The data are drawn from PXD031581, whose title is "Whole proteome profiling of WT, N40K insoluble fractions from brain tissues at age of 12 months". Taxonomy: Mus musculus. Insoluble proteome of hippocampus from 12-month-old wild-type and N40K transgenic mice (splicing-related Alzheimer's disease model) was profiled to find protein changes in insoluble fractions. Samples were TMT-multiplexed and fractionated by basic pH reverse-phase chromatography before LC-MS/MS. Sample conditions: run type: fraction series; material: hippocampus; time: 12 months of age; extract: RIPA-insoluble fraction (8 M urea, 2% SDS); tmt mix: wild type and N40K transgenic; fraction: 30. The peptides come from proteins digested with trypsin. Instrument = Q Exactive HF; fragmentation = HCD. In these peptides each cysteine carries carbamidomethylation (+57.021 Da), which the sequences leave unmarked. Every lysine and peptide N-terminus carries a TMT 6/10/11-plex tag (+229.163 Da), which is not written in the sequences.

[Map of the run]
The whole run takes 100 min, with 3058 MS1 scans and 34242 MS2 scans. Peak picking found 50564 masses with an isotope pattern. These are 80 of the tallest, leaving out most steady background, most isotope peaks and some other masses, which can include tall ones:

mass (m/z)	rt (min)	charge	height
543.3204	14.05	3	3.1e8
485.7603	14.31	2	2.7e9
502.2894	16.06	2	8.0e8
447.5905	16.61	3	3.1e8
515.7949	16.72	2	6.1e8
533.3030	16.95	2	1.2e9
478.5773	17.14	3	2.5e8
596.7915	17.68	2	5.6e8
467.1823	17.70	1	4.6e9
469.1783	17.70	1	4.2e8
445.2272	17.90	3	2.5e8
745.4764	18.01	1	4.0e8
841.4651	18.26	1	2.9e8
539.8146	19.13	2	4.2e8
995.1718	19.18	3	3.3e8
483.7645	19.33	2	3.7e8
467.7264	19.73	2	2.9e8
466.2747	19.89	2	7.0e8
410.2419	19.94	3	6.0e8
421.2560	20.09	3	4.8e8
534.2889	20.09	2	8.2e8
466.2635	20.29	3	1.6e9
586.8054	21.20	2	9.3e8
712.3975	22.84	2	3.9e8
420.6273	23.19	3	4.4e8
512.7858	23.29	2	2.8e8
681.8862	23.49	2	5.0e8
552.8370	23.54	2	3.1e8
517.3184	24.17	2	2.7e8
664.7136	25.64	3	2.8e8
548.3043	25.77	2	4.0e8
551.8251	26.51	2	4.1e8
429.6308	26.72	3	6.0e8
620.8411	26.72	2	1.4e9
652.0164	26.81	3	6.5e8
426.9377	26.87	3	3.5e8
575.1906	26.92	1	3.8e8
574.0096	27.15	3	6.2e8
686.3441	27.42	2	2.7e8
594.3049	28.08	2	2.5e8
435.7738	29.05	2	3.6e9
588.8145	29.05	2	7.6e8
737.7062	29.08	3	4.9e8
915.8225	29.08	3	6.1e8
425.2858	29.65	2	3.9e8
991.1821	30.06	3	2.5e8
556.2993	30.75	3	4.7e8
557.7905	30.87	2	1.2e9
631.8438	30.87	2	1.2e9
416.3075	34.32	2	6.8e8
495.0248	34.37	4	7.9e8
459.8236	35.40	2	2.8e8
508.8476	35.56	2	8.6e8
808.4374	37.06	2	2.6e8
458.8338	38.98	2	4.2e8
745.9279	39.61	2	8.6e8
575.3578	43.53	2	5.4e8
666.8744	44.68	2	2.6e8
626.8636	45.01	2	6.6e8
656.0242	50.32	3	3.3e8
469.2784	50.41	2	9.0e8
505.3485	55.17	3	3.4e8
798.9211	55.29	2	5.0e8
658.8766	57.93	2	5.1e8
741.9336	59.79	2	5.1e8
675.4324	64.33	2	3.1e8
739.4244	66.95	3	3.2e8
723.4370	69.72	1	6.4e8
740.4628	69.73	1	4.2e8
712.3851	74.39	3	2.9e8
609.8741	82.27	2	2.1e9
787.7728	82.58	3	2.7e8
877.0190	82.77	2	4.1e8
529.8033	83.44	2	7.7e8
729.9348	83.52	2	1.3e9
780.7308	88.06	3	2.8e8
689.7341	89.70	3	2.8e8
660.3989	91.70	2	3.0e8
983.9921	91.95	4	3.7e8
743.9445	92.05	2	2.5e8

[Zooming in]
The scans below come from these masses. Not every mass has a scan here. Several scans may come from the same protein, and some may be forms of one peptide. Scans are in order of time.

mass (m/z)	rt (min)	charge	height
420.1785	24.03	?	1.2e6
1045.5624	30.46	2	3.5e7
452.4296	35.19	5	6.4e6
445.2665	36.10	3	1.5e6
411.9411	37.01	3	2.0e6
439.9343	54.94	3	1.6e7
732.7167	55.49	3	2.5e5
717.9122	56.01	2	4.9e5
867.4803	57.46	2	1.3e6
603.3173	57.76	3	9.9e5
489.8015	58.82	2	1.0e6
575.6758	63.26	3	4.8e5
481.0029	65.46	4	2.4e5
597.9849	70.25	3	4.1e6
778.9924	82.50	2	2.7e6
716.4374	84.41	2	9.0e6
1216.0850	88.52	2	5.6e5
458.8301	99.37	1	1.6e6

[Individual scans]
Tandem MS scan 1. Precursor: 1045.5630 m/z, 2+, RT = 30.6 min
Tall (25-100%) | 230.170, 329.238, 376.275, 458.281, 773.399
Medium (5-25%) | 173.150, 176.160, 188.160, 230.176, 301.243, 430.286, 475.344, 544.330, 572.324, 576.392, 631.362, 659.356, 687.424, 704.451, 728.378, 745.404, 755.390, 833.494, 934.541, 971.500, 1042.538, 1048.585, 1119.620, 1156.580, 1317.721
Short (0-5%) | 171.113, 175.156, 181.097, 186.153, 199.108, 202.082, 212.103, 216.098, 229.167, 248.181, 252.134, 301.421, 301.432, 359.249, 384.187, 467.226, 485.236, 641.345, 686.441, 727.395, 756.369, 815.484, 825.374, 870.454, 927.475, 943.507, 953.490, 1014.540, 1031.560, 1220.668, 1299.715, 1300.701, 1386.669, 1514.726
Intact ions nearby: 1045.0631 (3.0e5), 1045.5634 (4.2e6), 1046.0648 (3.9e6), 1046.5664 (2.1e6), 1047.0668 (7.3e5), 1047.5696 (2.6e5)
Matched peaks: 376.275 [y1], 475.344 [y2], 576.392 [y3], 704.451 [y4], 833.494 [y5], 934.541 [y6], 1048.585 [y7], 1119.620 [y8], 1220.668 [y9], 1317.721 [y10], 329.238 [b1], 458.281 [b2], 572.324 [b3], 659.356 [b4], 773.399 [b5], 870.454 [b6], 971.500 [b7], 1042.538 [b8], 1156.580 [b9], 1386.669 [b11], 1514.726 [b12], 359.249 [y1-NH3], 686.441 [y4-H2O], 687.424 [y4-NH3], 815.484 [y5-H2O], 1031.560 [y7-NH3], 1299.715 [y10-H2O], 1300.701 [y10-NH3], 641.345 [b4-H2O], 755.390 [b5-H2O], 756.369 [b5-NH3], 953.490 [b7-H2O], 301.243 [a1], 430.286 [a2], 544.330 [a3], 631.362 [a4], 745.404 [a5], 943.507 [a7], 1014.540 [a8], 171.113 [int. PT-CO], 181.097 [int. PT-H2O], 199.108 [int. PT], 202.082 [int. NS], 212.103 [int. NP], 216.098 [int. NT], 384.187 [int. NPTA], 485.236 [int. PTANT], 230.170 [cleaved tag]
First choice: VENSNPTANTEQTVK
Estimated confidence: almost certain
Not ruled out: n/a

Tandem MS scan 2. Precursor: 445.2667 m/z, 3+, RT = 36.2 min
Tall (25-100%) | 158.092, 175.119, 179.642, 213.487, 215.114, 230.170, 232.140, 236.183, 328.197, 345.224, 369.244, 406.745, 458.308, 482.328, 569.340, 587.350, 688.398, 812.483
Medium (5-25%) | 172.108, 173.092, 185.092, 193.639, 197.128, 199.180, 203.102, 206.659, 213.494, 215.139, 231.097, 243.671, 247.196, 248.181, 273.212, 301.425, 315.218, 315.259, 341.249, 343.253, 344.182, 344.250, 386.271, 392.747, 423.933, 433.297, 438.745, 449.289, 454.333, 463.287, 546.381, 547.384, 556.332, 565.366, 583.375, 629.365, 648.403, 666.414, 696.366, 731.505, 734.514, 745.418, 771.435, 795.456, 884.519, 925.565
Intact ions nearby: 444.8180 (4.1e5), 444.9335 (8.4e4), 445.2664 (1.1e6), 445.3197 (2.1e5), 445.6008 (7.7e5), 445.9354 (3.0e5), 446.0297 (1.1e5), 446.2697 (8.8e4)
Matched peaks: 175.119 [y1], 232.140 [y2], 345.224 [y3], 458.308 [y4], 587.350 [y5], 688.398 [y6], 386.271 [b1], 193.639 [b1²⁺], 438.745 [b5²⁺], 158.092 [y1-NH3], 215.114 [y2-NH3], 328.197 [y3-NH3], 569.340 [y5-H2O], 771.435 [y7-CH4SO], 884.519 [y8-CH4SO], 482.328 [b2-NH3], 629.365 [b3-NH3], 812.483 [b5-CH4SO], 925.565 [b6-CH4SO], 423.933 [precursor-CH4SO³⁺], 203.102 [int. TE-CO], 231.097 [int. TE], 344.182 [int. TEI], 230.170 [cleaved tag]
First choice: RLM(ox)TEILGR
Estimated confidence: almost certain
Not ruled out: n/a

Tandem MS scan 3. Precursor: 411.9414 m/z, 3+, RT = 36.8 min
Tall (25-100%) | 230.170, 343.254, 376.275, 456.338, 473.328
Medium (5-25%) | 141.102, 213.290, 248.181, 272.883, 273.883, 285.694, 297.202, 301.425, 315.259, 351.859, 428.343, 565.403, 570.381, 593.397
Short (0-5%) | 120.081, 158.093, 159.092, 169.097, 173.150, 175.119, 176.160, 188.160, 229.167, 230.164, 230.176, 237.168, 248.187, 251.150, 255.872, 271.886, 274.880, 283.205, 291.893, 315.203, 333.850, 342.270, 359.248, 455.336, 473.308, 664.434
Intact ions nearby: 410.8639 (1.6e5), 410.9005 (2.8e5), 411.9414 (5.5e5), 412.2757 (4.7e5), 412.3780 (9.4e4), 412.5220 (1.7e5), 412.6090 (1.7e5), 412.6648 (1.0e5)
Matched peaks: 376.275 [y1], 473.328 [y2], 237.168 [y2²⁺], 570.381 [y3], 285.694 [y3²⁺], 343.254 [b1], 456.338 [b2], 593.397 [b3], 297.202 [b3²⁺], 664.434 [b4], 359.248 [y1-NH3], 315.259 [a1], 428.343 [a2], 565.403 [a3], 141.102 [int. AP-CO], 169.097 [int. AP], 251.150 [int. LH], 230.170 [cleaved tag]
First choice: LLHAPPK
Estimated confidence: almost certain
Not ruled out: n/a

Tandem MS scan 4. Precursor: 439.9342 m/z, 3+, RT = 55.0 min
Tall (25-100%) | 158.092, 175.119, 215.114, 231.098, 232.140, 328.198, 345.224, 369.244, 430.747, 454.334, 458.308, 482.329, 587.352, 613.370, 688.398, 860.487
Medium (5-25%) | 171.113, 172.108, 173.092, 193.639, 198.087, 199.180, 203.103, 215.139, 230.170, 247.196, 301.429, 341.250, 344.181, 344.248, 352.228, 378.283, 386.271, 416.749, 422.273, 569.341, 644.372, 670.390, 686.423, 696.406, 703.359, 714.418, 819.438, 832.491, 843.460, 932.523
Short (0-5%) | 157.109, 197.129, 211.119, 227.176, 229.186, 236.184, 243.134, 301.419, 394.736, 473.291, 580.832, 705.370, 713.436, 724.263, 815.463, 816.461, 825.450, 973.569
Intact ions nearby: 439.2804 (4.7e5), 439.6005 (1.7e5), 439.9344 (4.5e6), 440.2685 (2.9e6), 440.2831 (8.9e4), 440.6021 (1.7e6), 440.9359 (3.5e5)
Relative to scan 2, the neutral mass is about 16.00 Da lighter. The peaks in common include scan 2's b1, b1²⁺, y1, y2, y3, y4, y5 and y6. Moved by the same mass, divided by the ion's charge: scan 2's b5²⁺ to 430.747.
Matched peaks: 175.119 [y1], 232.140 [y2], 345.224 [y3], 458.308 [y4], 587.352 [y5], 688.398 [y6], 819.438 [y7], 932.523 [y8], 386.271 [b1], 193.639 [b1²⁺], 860.487 [b5], 430.747 [b5²⁺], 973.569 [b6], 157.109 [y1-H2O], 158.092 [y1-NH3], 215.114 [y2-NH3], 328.198 [y3-NH3], 569.341 [y5-H2O], 670.390 [y6-H2O], 482.329 [b2-NH3], 613.370 [b3-NH3], 713.436 [b4-H2O], 714.418 [b4-NH3], 843.460 [b5-NH3], 832.491 [a5], 171.113 [int. LG], 199.180 [int. IL-CO], 203.103 [int. TE-CO], 215.139 [int. EI-CO], 227.176 [int. IL], 231.098 [int. TE], 243.134 [int. EI], 344.181 [int. TEI], 230.170 [cleaved tag]
First choice: RLMTEILGR
Estimated confidence: almost certain
Not ruled out: n/a

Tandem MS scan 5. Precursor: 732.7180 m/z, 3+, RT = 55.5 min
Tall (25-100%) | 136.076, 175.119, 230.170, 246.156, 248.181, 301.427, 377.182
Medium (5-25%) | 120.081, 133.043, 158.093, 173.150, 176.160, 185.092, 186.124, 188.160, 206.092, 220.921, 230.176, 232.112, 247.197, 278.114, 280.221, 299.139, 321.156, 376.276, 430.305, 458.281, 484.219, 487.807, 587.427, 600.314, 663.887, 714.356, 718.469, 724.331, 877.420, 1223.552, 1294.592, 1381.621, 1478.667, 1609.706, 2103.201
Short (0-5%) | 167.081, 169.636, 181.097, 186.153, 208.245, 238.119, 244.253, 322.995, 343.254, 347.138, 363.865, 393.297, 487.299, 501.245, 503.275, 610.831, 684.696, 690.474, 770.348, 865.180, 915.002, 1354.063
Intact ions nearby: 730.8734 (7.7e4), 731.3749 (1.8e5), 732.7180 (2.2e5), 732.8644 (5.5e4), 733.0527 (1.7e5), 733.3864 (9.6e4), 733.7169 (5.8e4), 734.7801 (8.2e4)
Matched peaks: 175.119 [y1], 501.245 [y3], 600.314 [y4], 714.356 [y5], 877.420 [y6], 1223.552 [y9], 1294.592 [y10], 1381.621 [y11], 1478.667 [y12], 1609.706 [y13], 587.427 [b1], 718.469 [b2], 487.299 [b5²⁺], 610.831 [b7²⁺], 158.093 [y1-NH3], 321.156 [y2-NH3], 484.219 [y3-NH3], 690.474 [a2], 347.138 [int. SCV], 377.182 [int. VYN], 133.043 [Imm-C(cam)], 136.076 [Imm-Y], 230.170 [cleaved tag]
First choice: KMPSASCVYNVYYR
Estimated confidence: almost certain
Not ruled out: n/a

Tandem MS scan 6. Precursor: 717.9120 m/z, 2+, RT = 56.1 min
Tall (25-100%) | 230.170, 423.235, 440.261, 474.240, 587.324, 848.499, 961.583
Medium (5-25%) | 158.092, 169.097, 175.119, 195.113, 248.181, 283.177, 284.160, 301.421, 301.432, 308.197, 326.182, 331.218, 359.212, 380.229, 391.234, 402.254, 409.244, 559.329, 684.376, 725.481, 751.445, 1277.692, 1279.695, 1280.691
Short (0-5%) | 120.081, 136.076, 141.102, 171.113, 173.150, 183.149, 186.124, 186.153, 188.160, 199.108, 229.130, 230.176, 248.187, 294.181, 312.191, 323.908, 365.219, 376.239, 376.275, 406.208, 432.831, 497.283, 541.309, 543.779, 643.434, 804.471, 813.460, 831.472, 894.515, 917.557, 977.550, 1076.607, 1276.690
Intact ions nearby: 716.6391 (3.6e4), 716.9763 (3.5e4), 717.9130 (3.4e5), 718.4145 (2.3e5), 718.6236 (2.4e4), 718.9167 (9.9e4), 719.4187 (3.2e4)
Matched peaks: 175.119 [y1], 440.261 [y4], 541.309 [y5], 751.445 [y7], 848.499 [y8], 961.583 [y9], 1076.607 [y10], 359.212 [b1], 474.240 [b2], 587.324 [b3], 684.376 [b4], 894.515 [b6], 158.092 [y1-NH3], 229.130 [y2-NH3], 326.182 [y3-NH3], 423.235 [y4-NH3], 831.472 [y8-NH3], 977.550 [b7-H2O], 331.218 [a1], 559.329 [a3], 141.102 [int. PA-CO], 169.097 [int. PA], 171.113 [int. TP-CO], 195.113 [int. PP], 199.108 [int. TP], 294.181 [int. PLT-H2O], 308.197 [int. LPP], 312.191 [int. PLT], 409.244 [int. PPLT], 230.170 [cleaved tag]
First choice: EDLPPLTPPAR
Estimated confidence: almost certain
Not ruled out: n/a

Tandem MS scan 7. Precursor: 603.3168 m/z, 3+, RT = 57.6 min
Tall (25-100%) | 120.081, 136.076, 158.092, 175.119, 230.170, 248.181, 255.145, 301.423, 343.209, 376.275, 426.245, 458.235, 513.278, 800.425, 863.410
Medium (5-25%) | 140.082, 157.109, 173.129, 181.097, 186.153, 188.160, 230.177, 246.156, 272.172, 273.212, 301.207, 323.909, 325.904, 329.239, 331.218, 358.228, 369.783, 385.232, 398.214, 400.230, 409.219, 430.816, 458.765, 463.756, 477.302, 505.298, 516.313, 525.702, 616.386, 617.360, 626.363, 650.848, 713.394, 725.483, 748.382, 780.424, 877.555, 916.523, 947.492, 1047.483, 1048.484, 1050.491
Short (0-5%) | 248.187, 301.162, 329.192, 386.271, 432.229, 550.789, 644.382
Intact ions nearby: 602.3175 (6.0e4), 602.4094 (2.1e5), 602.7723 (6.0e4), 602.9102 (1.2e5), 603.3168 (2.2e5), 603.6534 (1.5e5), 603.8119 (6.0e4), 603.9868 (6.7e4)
Matched peaks: 175.119 [y1], 246.156 [y2], 386.271 [b1], 157.109 [y1-H2O], 158.092 [y1-NH3], 329.192 [y3-CH4SO], 426.245 [y4-CH4SO], 513.278 [y5-CH4SO], 626.363 [y6-CH4SO], 713.394 [y7-CH4SO], 800.425 [y8-CH4SO], 947.492 [y9-CH4SO], 516.313 [b2-NH3], 616.386 [b3-H2O], 617.360 [b3-NH3], 780.424 [b4-NH3], 463.756 [b5-H2O²⁺], 550.789 [b7-H2O²⁺], 650.848 [b9-H2O²⁺], 120.081 [Imm-F], 136.076 [Imm-Y], 230.170 [cleaved tag]
First choice: RFTYFSSLSPM(ox)AR
Estimated confidence: highly likely
Not ruled out: n/a

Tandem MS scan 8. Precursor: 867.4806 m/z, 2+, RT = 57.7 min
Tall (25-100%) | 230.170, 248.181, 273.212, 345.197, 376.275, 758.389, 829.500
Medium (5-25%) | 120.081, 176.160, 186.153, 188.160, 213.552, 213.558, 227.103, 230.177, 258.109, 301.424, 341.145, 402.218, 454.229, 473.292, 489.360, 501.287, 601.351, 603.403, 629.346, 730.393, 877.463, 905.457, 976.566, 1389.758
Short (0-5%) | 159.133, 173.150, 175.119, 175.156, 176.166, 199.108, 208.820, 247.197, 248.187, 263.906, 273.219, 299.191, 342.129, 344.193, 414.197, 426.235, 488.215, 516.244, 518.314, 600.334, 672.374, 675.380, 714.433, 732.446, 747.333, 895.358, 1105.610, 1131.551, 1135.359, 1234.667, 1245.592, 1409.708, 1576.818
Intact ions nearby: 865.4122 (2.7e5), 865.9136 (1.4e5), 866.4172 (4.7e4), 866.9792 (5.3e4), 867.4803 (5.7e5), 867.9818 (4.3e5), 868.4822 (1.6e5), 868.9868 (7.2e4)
Matched peaks: 376.275 [y1], 489.360 [y2], 603.403 [y3], 732.446 [y4], 829.500 [y5], 976.566 [y6], 1105.610 [y7], 1389.758 [y10], 345.197 [b1], 402.218 [b2], 501.287 [b3], 629.346 [b4], 758.389 [b5], 905.457 [b6], 1131.551 [b8], 1245.592 [b9], 714.433 [y4-H2O], 473.292 [a3], 601.351 [a4], 730.393 [a5], 877.463 [a6], 199.108 [int. PE-CO], 227.103 [int. PE], 258.109 [int. QE], 341.145 [int. PEN], 414.197 [int. GVQE], 454.229 [int. PENI], 488.215 [int. FPEN], 120.081 [Imm-F], 230.170 [cleaved tag]
First choice: N(deam)GVQEFPENIK
Estimated confidence: almost certain
Not ruled out: n/a

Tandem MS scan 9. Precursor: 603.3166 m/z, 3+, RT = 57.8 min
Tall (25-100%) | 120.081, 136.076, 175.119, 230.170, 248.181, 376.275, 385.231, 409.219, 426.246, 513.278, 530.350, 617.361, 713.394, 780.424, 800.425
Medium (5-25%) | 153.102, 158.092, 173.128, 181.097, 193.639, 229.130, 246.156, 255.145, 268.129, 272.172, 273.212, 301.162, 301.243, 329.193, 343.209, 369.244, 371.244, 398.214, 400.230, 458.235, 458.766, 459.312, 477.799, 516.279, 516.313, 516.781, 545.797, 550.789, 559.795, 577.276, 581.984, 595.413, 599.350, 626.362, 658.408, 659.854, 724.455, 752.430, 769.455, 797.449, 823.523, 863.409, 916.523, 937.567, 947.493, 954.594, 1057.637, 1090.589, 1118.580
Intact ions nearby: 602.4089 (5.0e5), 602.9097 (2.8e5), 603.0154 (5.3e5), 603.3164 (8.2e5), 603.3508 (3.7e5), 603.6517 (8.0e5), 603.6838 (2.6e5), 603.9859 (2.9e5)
Matched peaks: 175.119 [y1], 246.156 [y2], 577.276 [y5], 193.639 [b1²⁺], 797.449 [b4], 516.279 [b6²⁺], 1118.580 [b7], 559.795 [b7²⁺], 659.854 [b9²⁺], 158.092 [y1-NH3], 229.130 [y2-NH3], 329.193 [y3-CH4SO], 426.246 [y4-CH4SO], 513.278 [y5-CH4SO], 626.362 [y6-CH4SO], 713.394 [y7-CH4SO], 800.425 [y8-CH4SO], 947.493 [y9-CH4SO], 516.313 [b2-NH3], 617.361 [b3-NH3], 780.424 [b4-NH3], 550.789 [b7-H2O²⁺], 769.455 [a4], 1090.589 [a7], 581.984 [precursor-CH4SO³⁺], 120.081 [Imm-F], 136.076 [Imm-Y], 230.170 [cleaved tag], 516.781 [b6²⁺ isotope]
First choice: RFTYFSSLSPM(ox)AR
Estimated confidence: almost certain
Not ruled out: n/a

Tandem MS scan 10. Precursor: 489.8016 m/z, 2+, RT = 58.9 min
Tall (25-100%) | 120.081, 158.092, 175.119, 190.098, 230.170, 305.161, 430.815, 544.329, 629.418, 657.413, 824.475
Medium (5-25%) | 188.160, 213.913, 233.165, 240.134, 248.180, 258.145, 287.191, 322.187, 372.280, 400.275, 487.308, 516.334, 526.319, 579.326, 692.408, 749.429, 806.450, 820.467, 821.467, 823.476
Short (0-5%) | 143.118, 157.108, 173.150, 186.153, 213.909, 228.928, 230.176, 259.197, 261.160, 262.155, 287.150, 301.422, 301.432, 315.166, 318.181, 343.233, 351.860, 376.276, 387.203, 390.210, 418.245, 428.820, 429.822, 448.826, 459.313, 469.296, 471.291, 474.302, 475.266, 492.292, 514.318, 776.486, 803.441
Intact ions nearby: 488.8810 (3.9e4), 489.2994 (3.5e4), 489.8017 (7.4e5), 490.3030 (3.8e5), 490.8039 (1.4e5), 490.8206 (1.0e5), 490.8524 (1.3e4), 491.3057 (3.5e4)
Matched peaks: 175.119 [y1], 322.187 [y2], 492.292 [y4], 579.326 [y5], 692.408 [y6], 287.191 [b1], 400.275 [b2], 487.308 [b3], 544.329 [b4], 657.413 [b5], 157.108 [y1-H2O], 158.092 [y1-NH3], 305.161 [y2-NH3], 418.245 [y3-NH3], 475.266 [y4-NH3], 469.296 [b3-H2O], 526.319 [b4-H2O], 259.197 [a1], 372.280 [a2], 459.313 [a3], 516.334 [a4], 629.418 [a5], 233.165 [int. LF-CO], 240.134 [int. LSG-H2O], 258.145 [int. LSG], 261.160 [int. LF], 318.181 [int. GLF], 120.081 [Imm-F], 230.170 [cleaved tag]
First choice: GLSGLFR
Estimated confidence: almost certain
Not ruled out: n/a

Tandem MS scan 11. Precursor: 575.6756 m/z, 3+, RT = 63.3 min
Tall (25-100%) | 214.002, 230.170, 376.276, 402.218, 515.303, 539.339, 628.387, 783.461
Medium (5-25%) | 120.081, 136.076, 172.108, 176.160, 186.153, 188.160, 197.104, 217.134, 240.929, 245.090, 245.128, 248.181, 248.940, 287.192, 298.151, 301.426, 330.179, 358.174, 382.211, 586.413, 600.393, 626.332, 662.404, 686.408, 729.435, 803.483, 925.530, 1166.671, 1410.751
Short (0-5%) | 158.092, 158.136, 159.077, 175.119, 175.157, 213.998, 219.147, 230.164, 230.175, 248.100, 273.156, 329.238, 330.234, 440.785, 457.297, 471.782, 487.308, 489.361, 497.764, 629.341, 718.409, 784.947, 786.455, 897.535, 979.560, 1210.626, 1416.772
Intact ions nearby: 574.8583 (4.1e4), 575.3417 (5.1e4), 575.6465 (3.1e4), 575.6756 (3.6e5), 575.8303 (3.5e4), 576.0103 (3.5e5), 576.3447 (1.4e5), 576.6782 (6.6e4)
Matched peaks: 376.276 [y1], 539.339 [y2], 686.408 [y3], 783.461 [y4], 662.404 [y9²⁺], 287.192 [b1], 402.218 [b2], 515.303 [b3], 628.387 [b4], 729.435 [b5], 786.455 [b6], 471.782 [b7²⁺], 979.560 [y6-NH3], 925.530 [b7-NH3], 487.308 [a3], 600.393 [a4], 159.077 [int. TG], 217.134 [int. PF-CO], 245.128 [int. PF], 120.081 [Imm-F], 136.076 [Imm-Y], 230.170 [cleaved tag]
First choice: GDILTGRPFYK
Estimated confidence: almost certain
Not ruled out: n/a

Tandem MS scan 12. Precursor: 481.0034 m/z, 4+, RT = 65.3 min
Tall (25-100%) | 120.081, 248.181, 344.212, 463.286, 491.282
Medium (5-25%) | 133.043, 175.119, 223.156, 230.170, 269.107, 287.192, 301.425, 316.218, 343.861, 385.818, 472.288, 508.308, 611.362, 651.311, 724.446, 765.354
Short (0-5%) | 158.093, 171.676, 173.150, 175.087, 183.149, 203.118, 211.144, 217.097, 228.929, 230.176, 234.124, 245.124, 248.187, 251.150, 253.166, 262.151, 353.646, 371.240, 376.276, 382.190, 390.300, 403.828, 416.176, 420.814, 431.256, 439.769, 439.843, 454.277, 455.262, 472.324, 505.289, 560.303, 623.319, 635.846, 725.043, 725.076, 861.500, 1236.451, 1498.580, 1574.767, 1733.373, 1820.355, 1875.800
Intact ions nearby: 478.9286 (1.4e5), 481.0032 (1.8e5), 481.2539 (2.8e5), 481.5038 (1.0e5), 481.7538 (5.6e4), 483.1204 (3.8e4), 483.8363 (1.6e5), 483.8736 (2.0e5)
Matched peaks: 175.119 [y1], 262.151 [y2], 472.288 [y4], 371.240 [y6²⁺], 439.769 [y7²⁺], 505.289 [y8²⁺], 635.846 [y10²⁺], 287.192 [b1], 344.212 [b2], 491.282 [b3], 651.311 [b4], 765.354 [b5], 158.093 [y1-NH3], 245.124 [y2-NH3], 454.277 [y4-H2O], 455.262 [y4-NH3], 611.362 [y5-NH3], 724.446 [y6-NH3], 861.500 [y7-NH3], 431.256 [y7-NH3²⁺], 316.218 [a2], 463.286 [a3], 623.319 [a4], 183.149 [int. PI-CO], 211.144 [int. PI], 223.156 [int. HL-CO], 251.150 [int. HL], 269.107 [int. MH], 382.190 [int. MHL], 416.176 [int. FMH], 120.081 [Imm-F], 133.043 [Imm-C(cam)], 230.170 [cleaved tag]
First choice: GGFCNFMHLRPISR
Estimated confidence: almost certain
Not ruled out: n/a

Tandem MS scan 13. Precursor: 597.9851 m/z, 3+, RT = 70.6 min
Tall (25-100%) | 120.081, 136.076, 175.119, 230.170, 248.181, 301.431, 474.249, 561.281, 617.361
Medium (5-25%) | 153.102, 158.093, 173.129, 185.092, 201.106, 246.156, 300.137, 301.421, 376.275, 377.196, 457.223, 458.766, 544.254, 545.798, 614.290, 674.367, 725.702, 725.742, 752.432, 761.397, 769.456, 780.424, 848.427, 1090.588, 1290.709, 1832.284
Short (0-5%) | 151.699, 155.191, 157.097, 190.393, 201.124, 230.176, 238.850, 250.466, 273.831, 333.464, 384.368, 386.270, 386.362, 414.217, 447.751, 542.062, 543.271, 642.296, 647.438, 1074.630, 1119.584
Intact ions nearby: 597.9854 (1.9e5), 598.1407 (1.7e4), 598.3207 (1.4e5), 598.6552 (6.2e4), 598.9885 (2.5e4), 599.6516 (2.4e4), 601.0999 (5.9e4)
Against scan 9, this peptide measures about 15.99 Da lighter. The peaks in common include scan 9's y1 and y2. Shifted by that mass: scan 9's y5 to 561.281.
Matched peaks: 175.119 [y1], 246.156 [y2], 377.196 [y3], 474.249 [y4], 561.281 [y5], 674.367 [y6], 761.397 [y7], 848.427 [y8], 386.270 [b1], 158.093 [y1-NH3], 457.223 [y4-NH3], 543.271 [y5-H2O], 544.254 [y5-NH3], 617.361 [b3-NH3], 780.424 [b4-NH3], 157.097 [int. SP-CO], 173.129 [int. SL-CO], 185.092 [int. SP], 201.124 [int. SL], 300.137 [int. PMA], 120.081 [Imm-F], 136.076 [Imm-Y], 230.170 [cleaved tag]
First choice: RFTYFSSLSPMAR
Estimated confidence: almost certain
Not ruled out: n/a

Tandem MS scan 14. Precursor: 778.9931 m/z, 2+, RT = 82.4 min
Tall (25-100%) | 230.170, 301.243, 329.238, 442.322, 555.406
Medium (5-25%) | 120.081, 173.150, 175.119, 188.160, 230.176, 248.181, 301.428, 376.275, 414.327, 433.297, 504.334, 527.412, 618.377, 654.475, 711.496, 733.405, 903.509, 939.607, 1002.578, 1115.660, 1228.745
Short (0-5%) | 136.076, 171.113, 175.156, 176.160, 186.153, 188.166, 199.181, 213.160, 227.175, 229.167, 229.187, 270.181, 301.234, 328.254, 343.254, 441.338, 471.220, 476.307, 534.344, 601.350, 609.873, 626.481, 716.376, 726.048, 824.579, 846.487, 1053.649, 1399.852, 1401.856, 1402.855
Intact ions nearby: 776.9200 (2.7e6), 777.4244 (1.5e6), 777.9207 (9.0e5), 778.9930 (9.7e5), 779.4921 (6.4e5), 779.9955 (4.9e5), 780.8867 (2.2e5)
Matched peaks: 376.275 [y1], 433.297 [y2], 504.334 [y3], 618.377 [y4], 733.405 [y5], 846.487 [y6], 903.509 [y7], 1002.578 [y8], 1115.660 [y9], 1228.745 [y10], 329.238 [b1], 442.322 [b2], 555.406 [b3], 654.475 [b4], 711.496 [b5], 824.579 [b6], 939.607 [b7], 1053.649 [b8], 601.350 [y4-NH3], 716.376 [y5-NH3], 301.243 [a1], 414.327 [a2], 527.412 [a3], 626.481 [a4], 171.113 [int. GL], 199.181 [int. II-CO], 213.160 [int. IV], 227.175 [int. II], 270.181 [int. IVG], 230.170 [cleaved tag]
First choice: VIIVGLDNAGK
Estimated confidence: almost certain
Not ruled out: n/a

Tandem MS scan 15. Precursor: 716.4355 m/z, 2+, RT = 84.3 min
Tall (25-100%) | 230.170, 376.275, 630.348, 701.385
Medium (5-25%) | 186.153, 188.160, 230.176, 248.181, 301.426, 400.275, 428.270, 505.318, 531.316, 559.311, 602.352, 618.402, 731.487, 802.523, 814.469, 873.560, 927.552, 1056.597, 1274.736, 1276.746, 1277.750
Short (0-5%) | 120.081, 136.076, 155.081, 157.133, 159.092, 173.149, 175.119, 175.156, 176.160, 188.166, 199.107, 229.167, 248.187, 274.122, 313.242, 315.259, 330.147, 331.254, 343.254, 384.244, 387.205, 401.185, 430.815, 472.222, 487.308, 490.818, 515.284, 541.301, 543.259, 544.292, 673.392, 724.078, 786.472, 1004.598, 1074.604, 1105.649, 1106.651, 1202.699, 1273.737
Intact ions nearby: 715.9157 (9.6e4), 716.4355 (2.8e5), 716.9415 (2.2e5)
Matched peaks: 376.275 [y1], 505.318 [y2], 618.402 [y3], 731.487 [y4], 802.523 [y5], 873.560 [y6], 1004.598 [y7], 1105.649 [y8], 428.270 [b2], 559.311 [b3], 630.348 [b4], 701.385 [b5], 814.469 [b6], 927.552 [b7], 1056.597 [b8], 487.308 [y2-H2O], 541.301 [b3-H2O], 400.275 [a2], 531.316 [a3], 602.352 [a4], 673.392 [a5], 786.472 [a6], 274.122 [int. MAA], 387.205 [int. MAAL], 230.170 [cleaved tag], 1106.651 [y8 isotope]
First choice: PTMAALLEK
Estimated confidence: almost certain
Not ruled out: n/a

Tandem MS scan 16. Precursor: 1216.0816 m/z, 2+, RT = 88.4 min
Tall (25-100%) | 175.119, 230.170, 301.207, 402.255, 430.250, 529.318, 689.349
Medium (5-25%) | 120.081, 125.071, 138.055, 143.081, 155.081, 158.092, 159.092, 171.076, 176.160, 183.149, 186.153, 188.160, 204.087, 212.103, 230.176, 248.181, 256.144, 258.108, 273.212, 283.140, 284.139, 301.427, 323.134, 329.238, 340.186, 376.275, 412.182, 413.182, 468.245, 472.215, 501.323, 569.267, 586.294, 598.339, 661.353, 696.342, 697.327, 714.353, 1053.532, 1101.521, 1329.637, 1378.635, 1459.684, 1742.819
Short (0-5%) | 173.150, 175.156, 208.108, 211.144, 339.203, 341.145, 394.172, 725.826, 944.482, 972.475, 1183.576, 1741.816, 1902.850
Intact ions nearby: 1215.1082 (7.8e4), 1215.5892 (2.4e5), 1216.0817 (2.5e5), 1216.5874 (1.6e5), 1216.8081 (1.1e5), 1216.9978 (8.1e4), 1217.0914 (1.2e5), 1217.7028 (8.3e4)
Matched peaks: 175.119 [y1], 586.294 [y5], 714.353 [y6], 1053.532 [y9], 1329.637 [y11], 1741.816 [y14], 301.207 [b1], 430.250 [b2], 529.318 [b3], 689.349 [b4], 972.475 [b6], 1101.521 [b7], 158.092 [y1-NH3], 472.215 [y4-NH3], 569.267 [y5-NH3], 696.342 [y6-H2O], 697.327 [y6-NH3], 273.212 [a1], 402.255 [a2], 501.323 [a3], 661.353 [a4], 944.482 [a6], 183.149 [int. PL-CO], 211.144 [int. PL], 212.103 [int. PN], 256.144 [int. PW-CO], 258.108 [int. EQ], 283.140 [int. PNA], 284.139 [int. PW], 340.186 [int. EPL], 412.182 [int. PNAE], 413.182 [int. PWE], 468.245 [int. PLEQ], 120.081 [Imm-F], 159.092 [Imm-W], 230.170 [cleaved tag], 1742.819 [y14 isotope]
First choice: AEVCPWEFEPLEQPNAER selected as M+1
Estimated confidence: more likely than not
Not ruled out: n/a

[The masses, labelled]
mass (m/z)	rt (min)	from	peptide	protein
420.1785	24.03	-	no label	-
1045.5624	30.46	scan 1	VENSNPTANTEQTVK	Lrrc7
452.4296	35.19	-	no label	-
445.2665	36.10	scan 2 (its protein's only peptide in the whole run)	RLM(ox)TEILGR	Nudt21 (rests on one peptide)
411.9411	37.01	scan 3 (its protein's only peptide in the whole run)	LLHAPPK	Fibp (rests on one peptide)
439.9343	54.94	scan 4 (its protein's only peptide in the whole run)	RLMTEILGR	Nudt21 (rests on one peptide)
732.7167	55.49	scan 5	KMPSASCVYNVYYR	Sorl1
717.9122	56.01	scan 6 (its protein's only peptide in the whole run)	EDLPPLTPPAR	Tnks1bp1 (rests on one peptide)
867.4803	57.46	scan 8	N(deam)GVQEFPENIK	Lrrc7
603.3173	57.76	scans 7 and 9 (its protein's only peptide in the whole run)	RFTYFSSLSPM(ox)AR	Uncharacterized protein C1orf198 homolog (Q8C3W1) (rests on one peptide)
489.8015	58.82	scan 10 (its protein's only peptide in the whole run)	GLSGLFR	Trim46 (rests on one peptide)
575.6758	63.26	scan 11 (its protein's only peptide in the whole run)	GDILTGRPFYK	Fbn2 (rests on one peptide)
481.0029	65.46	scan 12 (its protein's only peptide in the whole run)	GGFCNFMHLRPISR	U2af1l4 (rests on one peptide)
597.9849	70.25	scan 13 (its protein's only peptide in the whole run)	RFTYFSSLSPMAR	Uncharacterized protein C1orf198 homolog (Q8C3W1) (rests on one peptide)
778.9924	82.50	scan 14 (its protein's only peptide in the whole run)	VIIVGLDNAGK	Arl5a (or a close relative) (rests on one peptide)
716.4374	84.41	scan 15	PTMAALLEK	Lrrc7
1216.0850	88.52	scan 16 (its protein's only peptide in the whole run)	AEVCPWEFEPLEQPNAER selected as M+1 (uncertain)	Gpr158, if the peptide is right (rests on one peptide)
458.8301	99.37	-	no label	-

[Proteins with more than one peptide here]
- Scans 1, 8 and 15: 3 peptides of Leucine-rich repeat-containing protein 7 (Lrrc7, Q80TE7). These scans cover residues 102-112, 596-610 and 1222-1230 of its 1490 residues.